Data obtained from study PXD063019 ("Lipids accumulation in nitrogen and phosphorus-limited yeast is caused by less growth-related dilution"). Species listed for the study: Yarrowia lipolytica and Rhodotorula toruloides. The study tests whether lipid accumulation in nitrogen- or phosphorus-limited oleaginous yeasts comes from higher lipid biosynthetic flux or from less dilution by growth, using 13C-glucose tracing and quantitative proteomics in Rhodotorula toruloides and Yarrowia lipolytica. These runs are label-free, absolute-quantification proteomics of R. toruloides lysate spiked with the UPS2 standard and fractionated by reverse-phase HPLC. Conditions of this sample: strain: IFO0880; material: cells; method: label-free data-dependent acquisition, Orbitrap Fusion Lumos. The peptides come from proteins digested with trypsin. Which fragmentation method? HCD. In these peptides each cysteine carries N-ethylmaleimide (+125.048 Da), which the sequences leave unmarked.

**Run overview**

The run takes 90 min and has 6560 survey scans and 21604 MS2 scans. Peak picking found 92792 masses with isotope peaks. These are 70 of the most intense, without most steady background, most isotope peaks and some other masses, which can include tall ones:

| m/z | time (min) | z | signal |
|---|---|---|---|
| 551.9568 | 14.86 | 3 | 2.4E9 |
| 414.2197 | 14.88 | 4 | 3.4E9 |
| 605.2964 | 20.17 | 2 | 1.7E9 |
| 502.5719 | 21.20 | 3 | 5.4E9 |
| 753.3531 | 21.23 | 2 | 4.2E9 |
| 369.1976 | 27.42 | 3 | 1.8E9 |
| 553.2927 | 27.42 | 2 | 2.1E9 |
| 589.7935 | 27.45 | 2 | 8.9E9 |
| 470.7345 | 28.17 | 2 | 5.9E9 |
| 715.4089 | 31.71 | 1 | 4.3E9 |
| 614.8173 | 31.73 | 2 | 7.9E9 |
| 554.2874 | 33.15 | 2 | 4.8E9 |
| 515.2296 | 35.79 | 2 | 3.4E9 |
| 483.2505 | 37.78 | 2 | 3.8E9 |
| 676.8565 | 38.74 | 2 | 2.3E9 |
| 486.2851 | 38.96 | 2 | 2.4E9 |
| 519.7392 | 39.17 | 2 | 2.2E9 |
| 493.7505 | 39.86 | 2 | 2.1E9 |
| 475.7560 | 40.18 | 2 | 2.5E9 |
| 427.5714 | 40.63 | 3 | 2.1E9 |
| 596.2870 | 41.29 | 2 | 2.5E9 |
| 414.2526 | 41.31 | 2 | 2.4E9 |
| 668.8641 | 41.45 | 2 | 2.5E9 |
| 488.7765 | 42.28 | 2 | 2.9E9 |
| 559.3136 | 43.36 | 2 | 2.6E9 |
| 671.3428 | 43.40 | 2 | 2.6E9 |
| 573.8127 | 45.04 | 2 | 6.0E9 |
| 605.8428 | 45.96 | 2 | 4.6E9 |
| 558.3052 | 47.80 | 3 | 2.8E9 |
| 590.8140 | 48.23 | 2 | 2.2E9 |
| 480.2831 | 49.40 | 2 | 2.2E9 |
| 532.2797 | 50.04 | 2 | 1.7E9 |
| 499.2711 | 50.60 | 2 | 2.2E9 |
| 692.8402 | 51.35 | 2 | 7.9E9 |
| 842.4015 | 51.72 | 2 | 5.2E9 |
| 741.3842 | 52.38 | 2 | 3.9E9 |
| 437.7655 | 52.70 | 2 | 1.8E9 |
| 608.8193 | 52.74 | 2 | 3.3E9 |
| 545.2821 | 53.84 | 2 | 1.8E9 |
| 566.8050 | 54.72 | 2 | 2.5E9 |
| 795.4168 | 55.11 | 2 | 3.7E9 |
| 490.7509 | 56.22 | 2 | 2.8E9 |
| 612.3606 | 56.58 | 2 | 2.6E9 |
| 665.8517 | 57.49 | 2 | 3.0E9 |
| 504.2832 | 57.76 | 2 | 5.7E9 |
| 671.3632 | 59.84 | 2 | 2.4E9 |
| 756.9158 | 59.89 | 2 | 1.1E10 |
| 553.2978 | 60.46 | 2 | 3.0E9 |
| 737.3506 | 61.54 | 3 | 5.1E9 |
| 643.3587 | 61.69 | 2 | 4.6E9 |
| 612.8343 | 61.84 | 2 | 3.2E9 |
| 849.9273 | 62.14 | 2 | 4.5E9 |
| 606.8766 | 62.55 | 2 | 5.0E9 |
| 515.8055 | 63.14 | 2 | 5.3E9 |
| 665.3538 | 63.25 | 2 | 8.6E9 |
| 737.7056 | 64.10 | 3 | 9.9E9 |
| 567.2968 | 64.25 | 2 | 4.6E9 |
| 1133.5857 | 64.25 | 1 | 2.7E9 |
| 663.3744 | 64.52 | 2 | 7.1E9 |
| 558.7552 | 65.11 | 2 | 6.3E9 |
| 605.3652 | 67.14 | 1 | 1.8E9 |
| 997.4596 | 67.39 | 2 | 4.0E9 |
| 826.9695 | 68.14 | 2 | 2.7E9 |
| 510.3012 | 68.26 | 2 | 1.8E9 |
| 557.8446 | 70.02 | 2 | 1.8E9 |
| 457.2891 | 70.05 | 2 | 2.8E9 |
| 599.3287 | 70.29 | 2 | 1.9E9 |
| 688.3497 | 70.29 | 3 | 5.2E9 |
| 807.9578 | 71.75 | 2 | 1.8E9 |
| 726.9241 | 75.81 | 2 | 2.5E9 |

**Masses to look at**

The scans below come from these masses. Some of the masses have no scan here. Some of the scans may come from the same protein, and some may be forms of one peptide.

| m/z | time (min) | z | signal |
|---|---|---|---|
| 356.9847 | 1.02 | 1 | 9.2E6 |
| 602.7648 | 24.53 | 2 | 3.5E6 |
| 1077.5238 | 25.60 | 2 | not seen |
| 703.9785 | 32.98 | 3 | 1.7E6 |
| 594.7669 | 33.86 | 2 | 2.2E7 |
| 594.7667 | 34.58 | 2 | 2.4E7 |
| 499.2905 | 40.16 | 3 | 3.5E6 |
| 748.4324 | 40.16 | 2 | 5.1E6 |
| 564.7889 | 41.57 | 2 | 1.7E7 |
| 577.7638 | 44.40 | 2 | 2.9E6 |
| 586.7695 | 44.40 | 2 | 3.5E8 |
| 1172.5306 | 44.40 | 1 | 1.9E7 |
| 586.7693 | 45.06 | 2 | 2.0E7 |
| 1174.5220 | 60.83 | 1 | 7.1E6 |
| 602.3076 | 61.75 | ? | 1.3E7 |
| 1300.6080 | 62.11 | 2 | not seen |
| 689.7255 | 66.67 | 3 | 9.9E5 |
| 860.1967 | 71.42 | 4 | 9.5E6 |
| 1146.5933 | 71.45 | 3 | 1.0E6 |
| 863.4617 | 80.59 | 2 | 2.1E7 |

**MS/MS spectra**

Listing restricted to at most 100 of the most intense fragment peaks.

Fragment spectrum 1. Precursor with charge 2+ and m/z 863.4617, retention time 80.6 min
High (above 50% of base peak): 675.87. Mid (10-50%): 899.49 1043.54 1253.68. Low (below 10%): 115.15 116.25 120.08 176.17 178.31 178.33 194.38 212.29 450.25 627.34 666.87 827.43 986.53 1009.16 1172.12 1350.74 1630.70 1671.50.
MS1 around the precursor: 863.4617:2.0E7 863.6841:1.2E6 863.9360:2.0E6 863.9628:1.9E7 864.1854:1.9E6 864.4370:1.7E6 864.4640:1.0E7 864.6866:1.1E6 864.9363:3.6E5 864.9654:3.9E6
Peptide: FDLPPLGSPPLSAASTR
Confidence: very likely, 90%
Competing matches: none close
Fragment ions:
| m/z | ion |
|---|---|
| 120.08 | F immonium |
| 450.25 | y9²⁺ |
| 627.34 | y13²⁺ |
| 666.87 | y14-H2O²⁺ |
| 675.87 | y14²⁺ |
| 827.43 | b8 |
| 899.49 | y9 |
| 986.53 | y10 |
| 1043.54 | y11 |
| 1253.68 | y13 |
| 1350.74 | y14 |

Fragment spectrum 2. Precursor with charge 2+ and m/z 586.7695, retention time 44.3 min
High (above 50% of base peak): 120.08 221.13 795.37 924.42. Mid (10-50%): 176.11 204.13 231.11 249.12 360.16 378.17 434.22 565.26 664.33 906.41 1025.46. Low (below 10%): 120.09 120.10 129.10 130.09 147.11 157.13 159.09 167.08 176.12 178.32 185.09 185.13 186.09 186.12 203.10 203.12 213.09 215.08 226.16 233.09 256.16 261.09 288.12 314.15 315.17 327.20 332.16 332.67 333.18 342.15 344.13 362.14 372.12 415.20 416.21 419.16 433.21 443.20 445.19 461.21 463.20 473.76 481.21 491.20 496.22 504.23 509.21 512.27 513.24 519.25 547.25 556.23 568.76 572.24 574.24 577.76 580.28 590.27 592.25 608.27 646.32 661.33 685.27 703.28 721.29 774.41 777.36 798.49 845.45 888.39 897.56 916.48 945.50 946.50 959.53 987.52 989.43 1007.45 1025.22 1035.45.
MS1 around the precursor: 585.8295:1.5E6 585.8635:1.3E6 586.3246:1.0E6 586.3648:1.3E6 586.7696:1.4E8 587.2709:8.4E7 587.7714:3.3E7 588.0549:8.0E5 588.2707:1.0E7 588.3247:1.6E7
Peptide: FTEMVMTEGK
Confidence: near certain, 99%
Competing matches: none close
Fragment ions:
| m/z | ion |
|---|---|
| 120.08 | F immonium |
| 129.10 | y1-H2O |
| 130.09 | y1-NH3 |
| 147.11 | y1 |
| 186.12 | y2-H2O |
| 204.13 | y2 |
| 215.08 | int(MT-H2O) |
| 221.13 | a2 |
| 231.11 | b2-H2O |
| 233.09 | int(MT) |
| 249.12 | b2 |
| 261.09 | int(EM) |
| 288.12 | int(TEG) |
| 314.15 | int(VMT-H2O) |
| 315.17 | y3-H2O |
| 332.16 | int(VMT) |
| 332.67 | y6²⁺ |
| 333.18 | y3 |
| 344.13 | int(TEM-H2O) |
| 360.16 | b3-H2O |
| 362.14 | int(TEM) |
| 378.17 | b3 |
| 416.21 | y4-H2O |
| 419.16 | int(MTEG) |
| 434.22 | y4 |
| 461.21 | int(TEMV) |
| 463.20 | int(MVMT) |
| 481.21 | a4 |
| 491.20 | b4-H2O |
| 504.23 | y9-H2O²⁺ |
| 509.21 | b4 |
| 513.24 | y9²⁺ |
| 547.25 | y5-H2O |
| 565.26 | y5 |
| 577.76 | parent-H2O²⁺ |
| 580.28 | a5 |
| 608.27 | b5 |
| 646.32 | y6-H2O |
| 664.33 | y6 |
| 777.36 | y7-H2O |
| 795.37 | y7 |
| 906.41 | y8-H2O |
| 924.42 | y8 |
| 1007.45 | y9-H2O |
| 1025.46 | y9 |

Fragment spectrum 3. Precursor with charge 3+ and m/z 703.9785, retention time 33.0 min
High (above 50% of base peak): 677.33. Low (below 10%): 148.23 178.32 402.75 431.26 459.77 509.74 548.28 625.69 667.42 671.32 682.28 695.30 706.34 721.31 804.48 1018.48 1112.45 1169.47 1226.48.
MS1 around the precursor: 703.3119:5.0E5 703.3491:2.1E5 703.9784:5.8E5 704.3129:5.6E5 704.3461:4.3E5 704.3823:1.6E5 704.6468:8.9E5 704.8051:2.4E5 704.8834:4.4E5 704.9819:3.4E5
Peptide: unknown

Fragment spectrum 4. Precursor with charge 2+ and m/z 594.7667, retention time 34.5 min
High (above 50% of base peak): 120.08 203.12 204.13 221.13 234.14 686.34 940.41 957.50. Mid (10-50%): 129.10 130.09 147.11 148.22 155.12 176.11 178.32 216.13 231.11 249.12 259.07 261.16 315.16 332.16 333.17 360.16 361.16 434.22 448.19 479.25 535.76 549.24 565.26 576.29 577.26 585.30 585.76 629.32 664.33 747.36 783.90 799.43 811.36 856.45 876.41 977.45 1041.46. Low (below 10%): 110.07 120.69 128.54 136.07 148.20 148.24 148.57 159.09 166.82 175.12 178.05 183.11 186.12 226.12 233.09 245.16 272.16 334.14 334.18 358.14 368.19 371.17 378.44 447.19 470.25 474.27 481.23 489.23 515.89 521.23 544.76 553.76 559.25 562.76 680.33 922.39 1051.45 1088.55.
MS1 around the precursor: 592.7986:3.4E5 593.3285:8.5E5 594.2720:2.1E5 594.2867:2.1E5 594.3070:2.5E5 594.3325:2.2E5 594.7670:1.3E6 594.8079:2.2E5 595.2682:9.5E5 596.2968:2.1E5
Against scan 2, this peptide measures about 15.99 Da heavier. The peaks in common include that scan's b2, y1, y2, y4, y5 and y6. Moved by the same mass, divided by the ion's charge: scan 2's y7 to 811.36, y8 to 940.41, y9 to 1041.46, y9²⁺ to 521.23.
Peptide: FTEM(ox)VMTEGK
Confidence: very likely, 95%
Competing matches: none close
Fragment ions:
| m/z | ion |
|---|---|
| 120.08 | F immonium |
| 129.10 | y1-H2O |
| 130.09 | y1-NH3 |
| 147.11 | y1 |
| 186.12 | y2-H2O |
| 204.13 | y2 |
| 221.13 | a2 |
| 231.11 | b2-H2O |
| 249.12 | b2 |
| 315.16 | y3-H2O |
| 332.16 | int(VMT) |
| 360.16 | b3-H2O |
| 434.22 | y4 |
| 489.23 | y9-CH4SO²⁺ |
| 521.23 | y9²⁺ |
| 562.76 | parent-CH4SO²⁺ |
| 565.26 | y5 |
| 585.76 | parent-H2O²⁺ |
| 664.33 | y6 |
| 747.36 | y7-CH4SO |
| 811.36 | y7 |
| 876.41 | y8-CH4SO |
| 922.39 | y8-H2O |
| 940.41 | y8 |
| 977.45 | y9-CH4SO |
| 1041.46 | y9 |

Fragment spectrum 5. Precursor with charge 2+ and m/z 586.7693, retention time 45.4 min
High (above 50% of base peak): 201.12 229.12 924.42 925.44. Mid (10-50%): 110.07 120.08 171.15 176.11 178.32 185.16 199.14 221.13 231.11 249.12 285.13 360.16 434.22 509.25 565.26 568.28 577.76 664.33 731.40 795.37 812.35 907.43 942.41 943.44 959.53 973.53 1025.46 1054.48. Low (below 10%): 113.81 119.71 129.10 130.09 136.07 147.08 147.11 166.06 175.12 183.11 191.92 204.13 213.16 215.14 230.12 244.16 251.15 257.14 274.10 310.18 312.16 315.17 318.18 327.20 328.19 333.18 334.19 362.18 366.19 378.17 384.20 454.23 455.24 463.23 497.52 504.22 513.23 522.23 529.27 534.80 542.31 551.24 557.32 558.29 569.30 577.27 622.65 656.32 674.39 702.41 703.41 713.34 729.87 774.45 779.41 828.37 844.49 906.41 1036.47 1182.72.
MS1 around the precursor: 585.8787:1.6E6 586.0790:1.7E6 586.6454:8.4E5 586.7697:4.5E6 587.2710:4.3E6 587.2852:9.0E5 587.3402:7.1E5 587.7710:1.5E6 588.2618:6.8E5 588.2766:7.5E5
Same precursor as scan 2. The peaks in common include that scan's y2, y3, y4, y5, y6, y7, y8 and y9.
Peptide: FTEMVMTEGK
Confidence: near certain, 99%
Competing matches: none close
Fragment ions:
| m/z | ion |
|---|---|
| 120.08 | F immonium |
| 129.10 | y1-H2O |
| 130.09 | y1-NH3 |
| 147.11 | y1 |
| 204.13 | y2 |
| 221.13 | a2 |
| 231.11 | b2-H2O |
| 249.12 | b2 |
| 315.17 | y3-H2O |
| 333.18 | y3 |
| 360.16 | b3-H2O |
| 378.17 | b3 |
| 434.22 | y4 |
| 565.26 | y5 |
| 577.76 | parent-H2O²⁺ |
| 664.33 | y6 |
| 795.37 | y7 |
| 906.41 | y8-H2O |
| 924.42 | y8 |
| 1025.46 | y9 |

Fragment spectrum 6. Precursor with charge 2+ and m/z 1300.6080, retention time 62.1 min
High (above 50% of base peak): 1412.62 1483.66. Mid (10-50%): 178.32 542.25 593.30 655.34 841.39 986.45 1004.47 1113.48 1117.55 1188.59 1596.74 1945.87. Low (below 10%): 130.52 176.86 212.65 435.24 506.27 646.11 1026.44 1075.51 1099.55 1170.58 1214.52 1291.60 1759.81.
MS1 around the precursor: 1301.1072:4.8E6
Peptide: LGAGDQLGEYIAPTTSSSSGN(deam)SAPYR
Confidence: very likely, 85%
Competing matches: none close
Fragment ions:
| m/z | ion |
|---|---|
| 435.24 | y3 |
| 506.27 | y4 |
| 542.25 | b6 |
| 593.30 | y5 |
| 655.34 | b7 |
| 841.39 | b9 |
| 986.45 | b10-H2O |
| 1004.47 | b10 |
| 1026.44 | y10 |
| 1113.48 | y11 |
| 1117.55 | b11 |
| 1170.58 | b12-H2O |
| 1188.59 | b12 |
| 1214.52 | y12 |
| 1291.60 | parent-H2O²⁺ |
| 1412.62 | y14 |
| 1483.66 | y15 |
| 1596.74 | y16 |
| 1759.81 | y17 |
| 1945.87 | y19 |

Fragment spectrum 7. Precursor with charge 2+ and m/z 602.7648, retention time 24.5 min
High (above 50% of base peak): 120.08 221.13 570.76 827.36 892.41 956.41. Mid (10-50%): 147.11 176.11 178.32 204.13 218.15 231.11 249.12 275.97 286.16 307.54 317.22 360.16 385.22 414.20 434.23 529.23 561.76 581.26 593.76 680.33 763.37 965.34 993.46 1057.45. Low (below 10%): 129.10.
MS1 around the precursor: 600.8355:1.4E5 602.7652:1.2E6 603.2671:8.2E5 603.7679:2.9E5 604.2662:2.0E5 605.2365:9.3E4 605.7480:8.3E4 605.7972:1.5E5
Relative to scan 4, this peptide measures about 16.00 Da heavier. Shared peaks include scan 4's b2, y1, y2 and y4. Moved by the same mass: that scan's y5 to 581.26, y6 to 680.33, y7 to 827.36, y8 to 956.41, y9 to 1057.45.
Peptide: FTEM(ox)VM(ox)TEGK
Confidence: near certain, 99%
Competing matches: none close
Fragment ions:
| m/z | ion |
|---|---|
| 120.08 | F immonium |
| 129.10 | y1-H2O |
| 147.11 | y1 |
| 204.13 | y2 |
| 221.13 | a2 |
| 231.11 | b2-H2O |
| 249.12 | b2 |
| 360.16 | b3-H2O |
| 434.23 | y4 |
| 529.23 | y9²⁺ |
| 570.76 | parent-CH4SO²⁺ |
| 581.26 | y5 |
| 593.76 | parent-H2O²⁺ |
| 680.33 | y6 |
| 763.37 | y7-CH4SO |
| 827.36 | y7 |
| 892.41 | y8-CH4SO |
| 956.41 | y8 |
| 993.46 | y9-CH4SO |
| 1057.45 | y9 |

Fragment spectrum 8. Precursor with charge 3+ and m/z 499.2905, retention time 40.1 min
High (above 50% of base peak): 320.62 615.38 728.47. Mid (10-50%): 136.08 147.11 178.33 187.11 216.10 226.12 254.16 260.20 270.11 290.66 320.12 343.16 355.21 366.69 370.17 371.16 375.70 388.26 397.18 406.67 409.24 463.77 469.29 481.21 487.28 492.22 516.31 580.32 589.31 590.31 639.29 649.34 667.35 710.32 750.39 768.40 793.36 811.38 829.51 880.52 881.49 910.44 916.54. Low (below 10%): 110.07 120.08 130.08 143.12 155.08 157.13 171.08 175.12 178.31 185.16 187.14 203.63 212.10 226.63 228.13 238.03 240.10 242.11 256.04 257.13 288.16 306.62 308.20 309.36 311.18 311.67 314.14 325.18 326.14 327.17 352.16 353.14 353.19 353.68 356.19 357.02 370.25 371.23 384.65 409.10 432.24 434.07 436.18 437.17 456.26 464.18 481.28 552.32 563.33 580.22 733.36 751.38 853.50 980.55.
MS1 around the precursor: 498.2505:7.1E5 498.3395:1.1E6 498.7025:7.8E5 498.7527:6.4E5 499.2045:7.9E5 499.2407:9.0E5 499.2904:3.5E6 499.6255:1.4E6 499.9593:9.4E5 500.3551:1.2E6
Peptide: RPTPQSTLVQQLK
Confidence: near certain, 99%
Competing matches: none close
Fragment ions:
| m/z | ion |
|---|---|
| 130.08 | y1-NH3 |
| 147.11 | y1 |
| 216.10 | int(QS) |
| 226.12 | int(PQ) |
| 226.63 | b4²⁺ |
| 228.13 | int(VQ) |
| 254.16 | b2 |
| 257.13 | int(QQ) |
| 260.20 | y2 |
| 290.66 | b5²⁺ |
| 308.20 | y5²⁺ |
| 325.18 | b6-H2O²⁺ |
| 355.21 | b3 |
| 356.19 | int(VQQ) |
| 370.25 | y3-H2O |
| 371.23 | y3-NH3 |
| 375.70 | b7-H2O²⁺ |
| 388.26 | y3 |
| 432.24 | b8-H2O²⁺ |
| 516.31 | y4 |
| 552.32 | a5 |
| 580.32 | b5 |
| 615.38 | y5 |
| 649.34 | b6-H2O |
| 667.35 | b6 |
| 728.47 | y6 |
| 750.39 | b7-H2O |
| 751.38 | b7-NH3 |
| 768.40 | b7 |
| 829.51 | y7 |
| 881.49 | b8 |
| 916.54 | y8 |
| 980.55 | b9 |

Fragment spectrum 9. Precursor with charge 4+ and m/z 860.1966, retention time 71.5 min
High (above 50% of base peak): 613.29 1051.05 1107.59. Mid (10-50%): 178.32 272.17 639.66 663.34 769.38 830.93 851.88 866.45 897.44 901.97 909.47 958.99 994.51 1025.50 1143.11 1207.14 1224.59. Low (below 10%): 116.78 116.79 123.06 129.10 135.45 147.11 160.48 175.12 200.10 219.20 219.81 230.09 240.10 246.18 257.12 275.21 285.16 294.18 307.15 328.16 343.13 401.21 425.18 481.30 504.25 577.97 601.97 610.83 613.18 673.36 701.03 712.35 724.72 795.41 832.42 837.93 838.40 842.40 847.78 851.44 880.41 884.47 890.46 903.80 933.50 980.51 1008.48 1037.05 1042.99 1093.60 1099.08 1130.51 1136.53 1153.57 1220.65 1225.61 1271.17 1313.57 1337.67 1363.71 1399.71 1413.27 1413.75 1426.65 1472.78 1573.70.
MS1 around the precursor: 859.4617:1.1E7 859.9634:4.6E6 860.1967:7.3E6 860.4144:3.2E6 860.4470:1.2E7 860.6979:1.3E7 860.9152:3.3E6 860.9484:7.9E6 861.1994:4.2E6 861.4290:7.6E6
Peptide: LPSDRPRPTNPNPFAAANALIAQQQGVPDEPR
Confidence: near certain, 99%
Competing matches: none close
Fragment ions:
| m/z | ion |
|---|---|
| 175.12 | y1 |
| 200.10 | int(AQ) |
| 257.12 | int(QQ) |
| 272.17 | y2 |
| 285.16 | b5²⁺ |
| 307.15 | y5²⁺ |
| 328.16 | int(AQQ) |
| 401.21 | y3 |
| 504.25 | y9-H2O²⁺ |
| 577.97 | b16³⁺ |
| 613.29 | y5 |
| 639.66 | b18³⁺ |
| 663.34 | b19³⁺ |
| 673.36 | b12²⁺ |
| 701.03 | b20³⁺ |
| 769.38 | y7 |
| 795.41 | b14²⁺ |
| 830.93 | b15²⁺ |
| 847.78 | b24³⁺ |
| 866.45 | b16²⁺ |
| 880.41 | y8-NH3 |
| 890.46 | b25³⁺ |
| 897.44 | y8 |
| 901.97 | b17²⁺ |
| 909.47 | b26³⁺ |
| 958.99 | b18²⁺ |
| 994.51 | b19²⁺ |
| 1008.48 | y9-NH3 |
| 1025.50 | y9 |
| 1051.05 | b20²⁺ |
| 1099.08 | b21-NH3²⁺ |
| 1107.59 | b21²⁺ |
| 1136.53 | y10-NH3 |
| 1143.11 | b22²⁺ |
| 1153.57 | y10 |
| 1207.14 | b23²⁺ |
| 1224.59 | y11 |
| 1271.17 | b24²⁺ |
| 1337.67 | y12 |
| 1363.71 | b26²⁺ |

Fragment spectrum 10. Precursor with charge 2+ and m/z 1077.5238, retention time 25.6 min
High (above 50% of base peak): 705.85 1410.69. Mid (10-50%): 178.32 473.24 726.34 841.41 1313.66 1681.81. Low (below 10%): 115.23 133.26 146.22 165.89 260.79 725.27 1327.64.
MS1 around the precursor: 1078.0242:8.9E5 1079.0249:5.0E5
Peptide: AATQTPSSPPPTSPNGTQASTR
Confidence: toss-up, 60%
Competing matches: none close
Fragment ions:
| m/z | ion |
|---|---|
| 473.24 | b5 |
| 705.85 | y14²⁺ |
| 726.34 | b8-H2O |
| 841.41 | b9 |
| 1313.66 | y13 |
| 1410.69 | y14 |
| 1681.81 | y17 |

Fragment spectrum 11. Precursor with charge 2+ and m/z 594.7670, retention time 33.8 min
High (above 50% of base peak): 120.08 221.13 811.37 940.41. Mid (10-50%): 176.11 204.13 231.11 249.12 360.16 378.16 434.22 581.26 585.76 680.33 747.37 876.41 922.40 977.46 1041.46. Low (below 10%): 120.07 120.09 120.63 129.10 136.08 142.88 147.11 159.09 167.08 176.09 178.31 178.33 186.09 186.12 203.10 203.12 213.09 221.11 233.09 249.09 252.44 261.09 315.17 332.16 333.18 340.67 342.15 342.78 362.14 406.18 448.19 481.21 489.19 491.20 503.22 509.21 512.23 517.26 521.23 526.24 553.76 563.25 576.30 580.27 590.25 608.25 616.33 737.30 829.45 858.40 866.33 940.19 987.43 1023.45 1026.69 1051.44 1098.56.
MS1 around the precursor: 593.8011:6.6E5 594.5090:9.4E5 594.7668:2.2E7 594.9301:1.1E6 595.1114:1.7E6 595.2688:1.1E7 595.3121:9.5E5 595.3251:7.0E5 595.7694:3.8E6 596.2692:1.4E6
Same precursor as scan 4. A modification may sit on another residue here, which would move the fragments between the two sites. The peaks in common include scan 4's b2, y1, y2, y4, y7, y8, y9 and y9²⁺.
Peptide: FTEMVM(ox)TEGK
Confidence: near certain, 99%
Competing matches: none close
Fragment ions:
| m/z | ion |
|---|---|
| 120.08 | F immonium |
| 129.10 | y1-H2O |
| 147.11 | y1 |
| 186.12 | y2-H2O |
| 204.13 | y2 |
| 221.13 | a2 |
| 231.11 | b2-H2O |
| 233.09 | int(EM-CO) |
| 249.12 | b2 |
| 261.09 | int(EM) |
| 315.17 | y3-H2O |
| 333.18 | y3 |
| 340.67 | y6²⁺ |
| 360.16 | b3-H2O |
| 362.14 | int(TEM) |
| 378.16 | b3 |
| 406.18 | y7²⁺ |
| 434.22 | y4 |
| 481.21 | a4 |
| 491.20 | b4-H2O |
| 509.21 | b4 |
| 512.23 | y9-H2O²⁺ |
| 517.26 | y5-CH4SO |
| 521.23 | y9²⁺ |
| 563.25 | y5-H2O |
| 581.26 | y5 |
| 585.76 | parent-H2O²⁺ |
| 616.33 | y6-CH4SO |
| 680.33 | y6 |
| 737.30 | b6-H2O |
| 747.37 | y7-CH4SO |
| 811.37 | y7 |
| 876.41 | y8-CH4SO |
| 922.40 | y8-H2O |
| 940.41 | y8 |
| 977.46 | y9-CH4SO |
| 1023.45 | y9-H2O |
| 1041.46 | y9 |

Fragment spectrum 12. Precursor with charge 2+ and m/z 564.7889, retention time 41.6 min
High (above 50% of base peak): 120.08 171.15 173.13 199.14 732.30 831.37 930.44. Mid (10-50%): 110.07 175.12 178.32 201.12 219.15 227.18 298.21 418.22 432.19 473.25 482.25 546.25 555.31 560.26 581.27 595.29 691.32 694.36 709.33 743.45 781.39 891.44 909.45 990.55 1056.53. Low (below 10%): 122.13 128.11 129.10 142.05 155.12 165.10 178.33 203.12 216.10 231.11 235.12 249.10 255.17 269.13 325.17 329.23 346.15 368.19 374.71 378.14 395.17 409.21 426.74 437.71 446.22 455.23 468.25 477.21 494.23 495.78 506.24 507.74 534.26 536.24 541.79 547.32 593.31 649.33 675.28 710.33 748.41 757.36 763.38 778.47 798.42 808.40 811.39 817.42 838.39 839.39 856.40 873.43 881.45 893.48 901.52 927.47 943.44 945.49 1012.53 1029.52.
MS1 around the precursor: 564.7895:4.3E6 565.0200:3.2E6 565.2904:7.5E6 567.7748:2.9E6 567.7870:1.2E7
Peptide: VVVVGDGACGK
Confidence: near certain, 99%
Competing matches: none close
Fragment ions:
| m/z | ion |
|---|---|
| 171.15 | a2 |
| 199.14 | b2 |
| 298.21 | b3 |
| 432.19 | y3 |
| 560.26 | y5 |
| 675.28 | y6 |
| 732.30 | y7 |
| 831.37 | y8 |
| 930.44 | y9 |

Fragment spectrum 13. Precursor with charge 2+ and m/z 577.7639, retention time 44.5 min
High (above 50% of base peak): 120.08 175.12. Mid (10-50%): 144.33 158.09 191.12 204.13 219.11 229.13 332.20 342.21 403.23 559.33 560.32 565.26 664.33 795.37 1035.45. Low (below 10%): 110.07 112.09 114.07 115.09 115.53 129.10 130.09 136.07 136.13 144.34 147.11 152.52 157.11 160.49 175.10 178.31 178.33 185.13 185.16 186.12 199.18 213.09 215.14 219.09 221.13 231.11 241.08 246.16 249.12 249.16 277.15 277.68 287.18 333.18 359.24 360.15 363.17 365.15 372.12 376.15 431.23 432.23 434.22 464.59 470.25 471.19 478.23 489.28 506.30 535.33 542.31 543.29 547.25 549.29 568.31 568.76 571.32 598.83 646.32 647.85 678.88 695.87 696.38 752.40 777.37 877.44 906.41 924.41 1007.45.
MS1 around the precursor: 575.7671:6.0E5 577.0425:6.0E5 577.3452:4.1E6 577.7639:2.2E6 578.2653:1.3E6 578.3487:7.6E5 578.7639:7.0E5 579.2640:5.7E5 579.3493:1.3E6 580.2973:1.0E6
Against scan 5, the neutral mass is about 18.01 Da lighter. Recurring here: that scan's y1, y2, y4, y5, y6, y7 and y8. Shifted by that mass: that scan's b2 to 231.11, b3 to 360.15, y9 to 1007.45.
Peptide: FT(-h2o)EMVMTEGK
Confidence: likely, 75%
Competing matches: FTE(-h2o)MVMTEGK (long shot, 15%)
Too few site-determining ions to place the modification firmly.
Fragment ions under the best match:
| m/z | ion |
|---|---|
| 120.08 | F immonium |
| 129.10 | y1-H2O |
| 130.09 | y1-NH3 |
| 147.11 | y1 |
| 186.12 | y2-H2O |
| 204.13 | y2 |
| 231.11 | b2 |
| 360.15 | b3 |
| 434.22 | y4 |
| 547.25 | y5-H2O |
| 565.26 | y5 |
| 568.76 | parent-H2O²⁺ |
| 646.32 | y6-H2O |
| 664.33 | y6 |
| 777.37 | y7-H2O |
| 795.37 | y7 |
| 906.41 | y8-H2O |
| 924.41 | y8 |
| 1007.45 | y9 |

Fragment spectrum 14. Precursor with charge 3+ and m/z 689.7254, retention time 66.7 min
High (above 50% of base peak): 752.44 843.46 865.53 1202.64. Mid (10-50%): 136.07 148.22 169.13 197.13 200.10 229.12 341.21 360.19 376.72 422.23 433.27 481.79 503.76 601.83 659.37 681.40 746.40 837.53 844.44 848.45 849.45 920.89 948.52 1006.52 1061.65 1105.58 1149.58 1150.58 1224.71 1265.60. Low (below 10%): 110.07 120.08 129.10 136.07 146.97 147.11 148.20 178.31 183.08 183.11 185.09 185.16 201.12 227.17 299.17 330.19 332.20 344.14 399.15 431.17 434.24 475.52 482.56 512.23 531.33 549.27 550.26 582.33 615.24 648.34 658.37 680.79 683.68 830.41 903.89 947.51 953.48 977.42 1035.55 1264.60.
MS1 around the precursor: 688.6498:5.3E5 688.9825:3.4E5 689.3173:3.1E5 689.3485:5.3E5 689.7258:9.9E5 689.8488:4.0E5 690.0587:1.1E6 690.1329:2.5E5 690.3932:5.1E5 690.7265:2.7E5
Peptide: QRPSIVALPVYPSPGGTLSK
Confidence: near certain, 99%
Competing matches: none close
Fragment ions:
| m/z | ion |
|---|---|
| 129.10 | y1-H2O |
| 136.07 | Y immonium |
| 147.11 | y1 |
| 169.13 | int(PV-CO) |
| 183.11 | int(SI-H2O) |
| 185.09 | int(PS) |
| 197.13 | int(PV) |
| 201.12 | int(SI) |
| 330.19 | y7²⁺ |
| 332.20 | b6-H2O²⁺ |
| 341.21 | b6²⁺ |
| 360.19 | int(PVY) |
| 376.72 | b7²⁺ |
| 422.23 | y9²⁺ |
| 433.27 | b8²⁺ |
| 481.79 | b9²⁺ |
| 503.76 | y10²⁺ |
| 531.33 | b10²⁺ |
| 582.33 | b5 |
| 601.83 | y12²⁺ |
| 658.37 | y13²⁺ |
| 659.37 | y7 |
| 681.40 | b6 |
| 746.40 | y8 |
| 752.44 | b7 |
| 837.53 | a8 |
| 843.46 | y9 |
| 865.53 | b8 |
| 1006.52 | y10 |
| 1061.65 | b10 |
| 1105.58 | y11 |
| 1202.64 | y12 |
| 1224.71 | b11 |

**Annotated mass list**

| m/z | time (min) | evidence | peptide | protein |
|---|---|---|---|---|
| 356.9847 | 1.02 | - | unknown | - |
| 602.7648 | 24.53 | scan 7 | FTEM(ox)VM(ox)TEGK | Pyridoxal phosphate-dependent transferase (A0A0K3CPY3) |
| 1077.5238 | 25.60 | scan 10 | AATQTPSSPPPTSPNGTQASTR (uncertain) | Phosphoglycolate phosphatase (A0A2T0AF37), if the peptide is right |
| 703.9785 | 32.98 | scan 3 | unknown | - |
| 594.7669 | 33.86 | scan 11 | FTEMVM(ox)TEGK | Pyridoxal phosphate-dependent transferase (A0A0K3CPY3) |
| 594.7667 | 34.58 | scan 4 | FTEM(ox)VMTEGK | Pyridoxal phosphate-dependent transferase (A0A0K3CPY3) |
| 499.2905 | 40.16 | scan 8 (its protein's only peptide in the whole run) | RPTPQSTLVQQLK | Transcriptional adapter 2 (A0A511KCL1) (rests on one peptide) |
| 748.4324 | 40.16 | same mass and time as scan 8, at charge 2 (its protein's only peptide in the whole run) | RPTPQSTLVQQLK | Transcriptional adapter 2 (A0A511KCL1) (rests on one peptide) |
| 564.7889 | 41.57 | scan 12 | VVVVGDGACGK | Rho GTPase (A0A511K7A8) |
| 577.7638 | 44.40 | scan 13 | FT(-h2o)EMVMTEGK (site uncertain) | Pyridoxal phosphate-dependent transferase (A0A0K3CPY3) |
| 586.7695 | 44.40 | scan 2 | FTEMVMTEGK | Pyridoxal phosphate-dependent transferase (A0A0K3CPY3) |
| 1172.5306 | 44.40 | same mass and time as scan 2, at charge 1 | FTEMVMTEGK | Pyridoxal phosphate-dependent transferase (A0A0K3CPY3) |
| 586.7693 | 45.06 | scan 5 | FTEMVMTEGK | Pyridoxal phosphate-dependent transferase (A0A0K3CPY3) |
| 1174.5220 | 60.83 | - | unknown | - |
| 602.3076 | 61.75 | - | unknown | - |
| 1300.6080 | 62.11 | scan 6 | LGAGDQLGEYIAPTTSSSSGN(deam)SAPYR | Rho GTPase (A0A511K7A8) |
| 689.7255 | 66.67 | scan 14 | QRPSIVALPVYPSPGGTLSK | Proteophosphoglycan ppg4 (A0A0K3C695) |
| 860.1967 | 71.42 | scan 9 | LPSDRPRPTNPNPFAAANALIAQQQGVPDEPR | Proteophosphoglycan ppg4 (A0A0K3C695) |
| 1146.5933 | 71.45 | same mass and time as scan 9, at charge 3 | LPSDRPRPTNPNPFAAANALIAQQQGVPDEPR | Proteophosphoglycan ppg4 (A0A0K3C695) |
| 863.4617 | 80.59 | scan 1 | FDLPPLGSPPLSAASTR | Phosphoglycolate phosphatase (A0A2T0AF37) |

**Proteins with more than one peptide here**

- Scans 6 and 12: 2 peptides of Rho GTPase (Rt10032_c01g0248, A0A511K7A8). These scans cover residues 36-46 and 401-426 of its 890 residues.
- Scans 9 and 14: 2 peptides of Proteophosphoglycan ppg4 (FGENESH: predicted gene_1.33, A0A0K3C695). These scans cover residues 89-120 and 538-557 of its 1183 residues.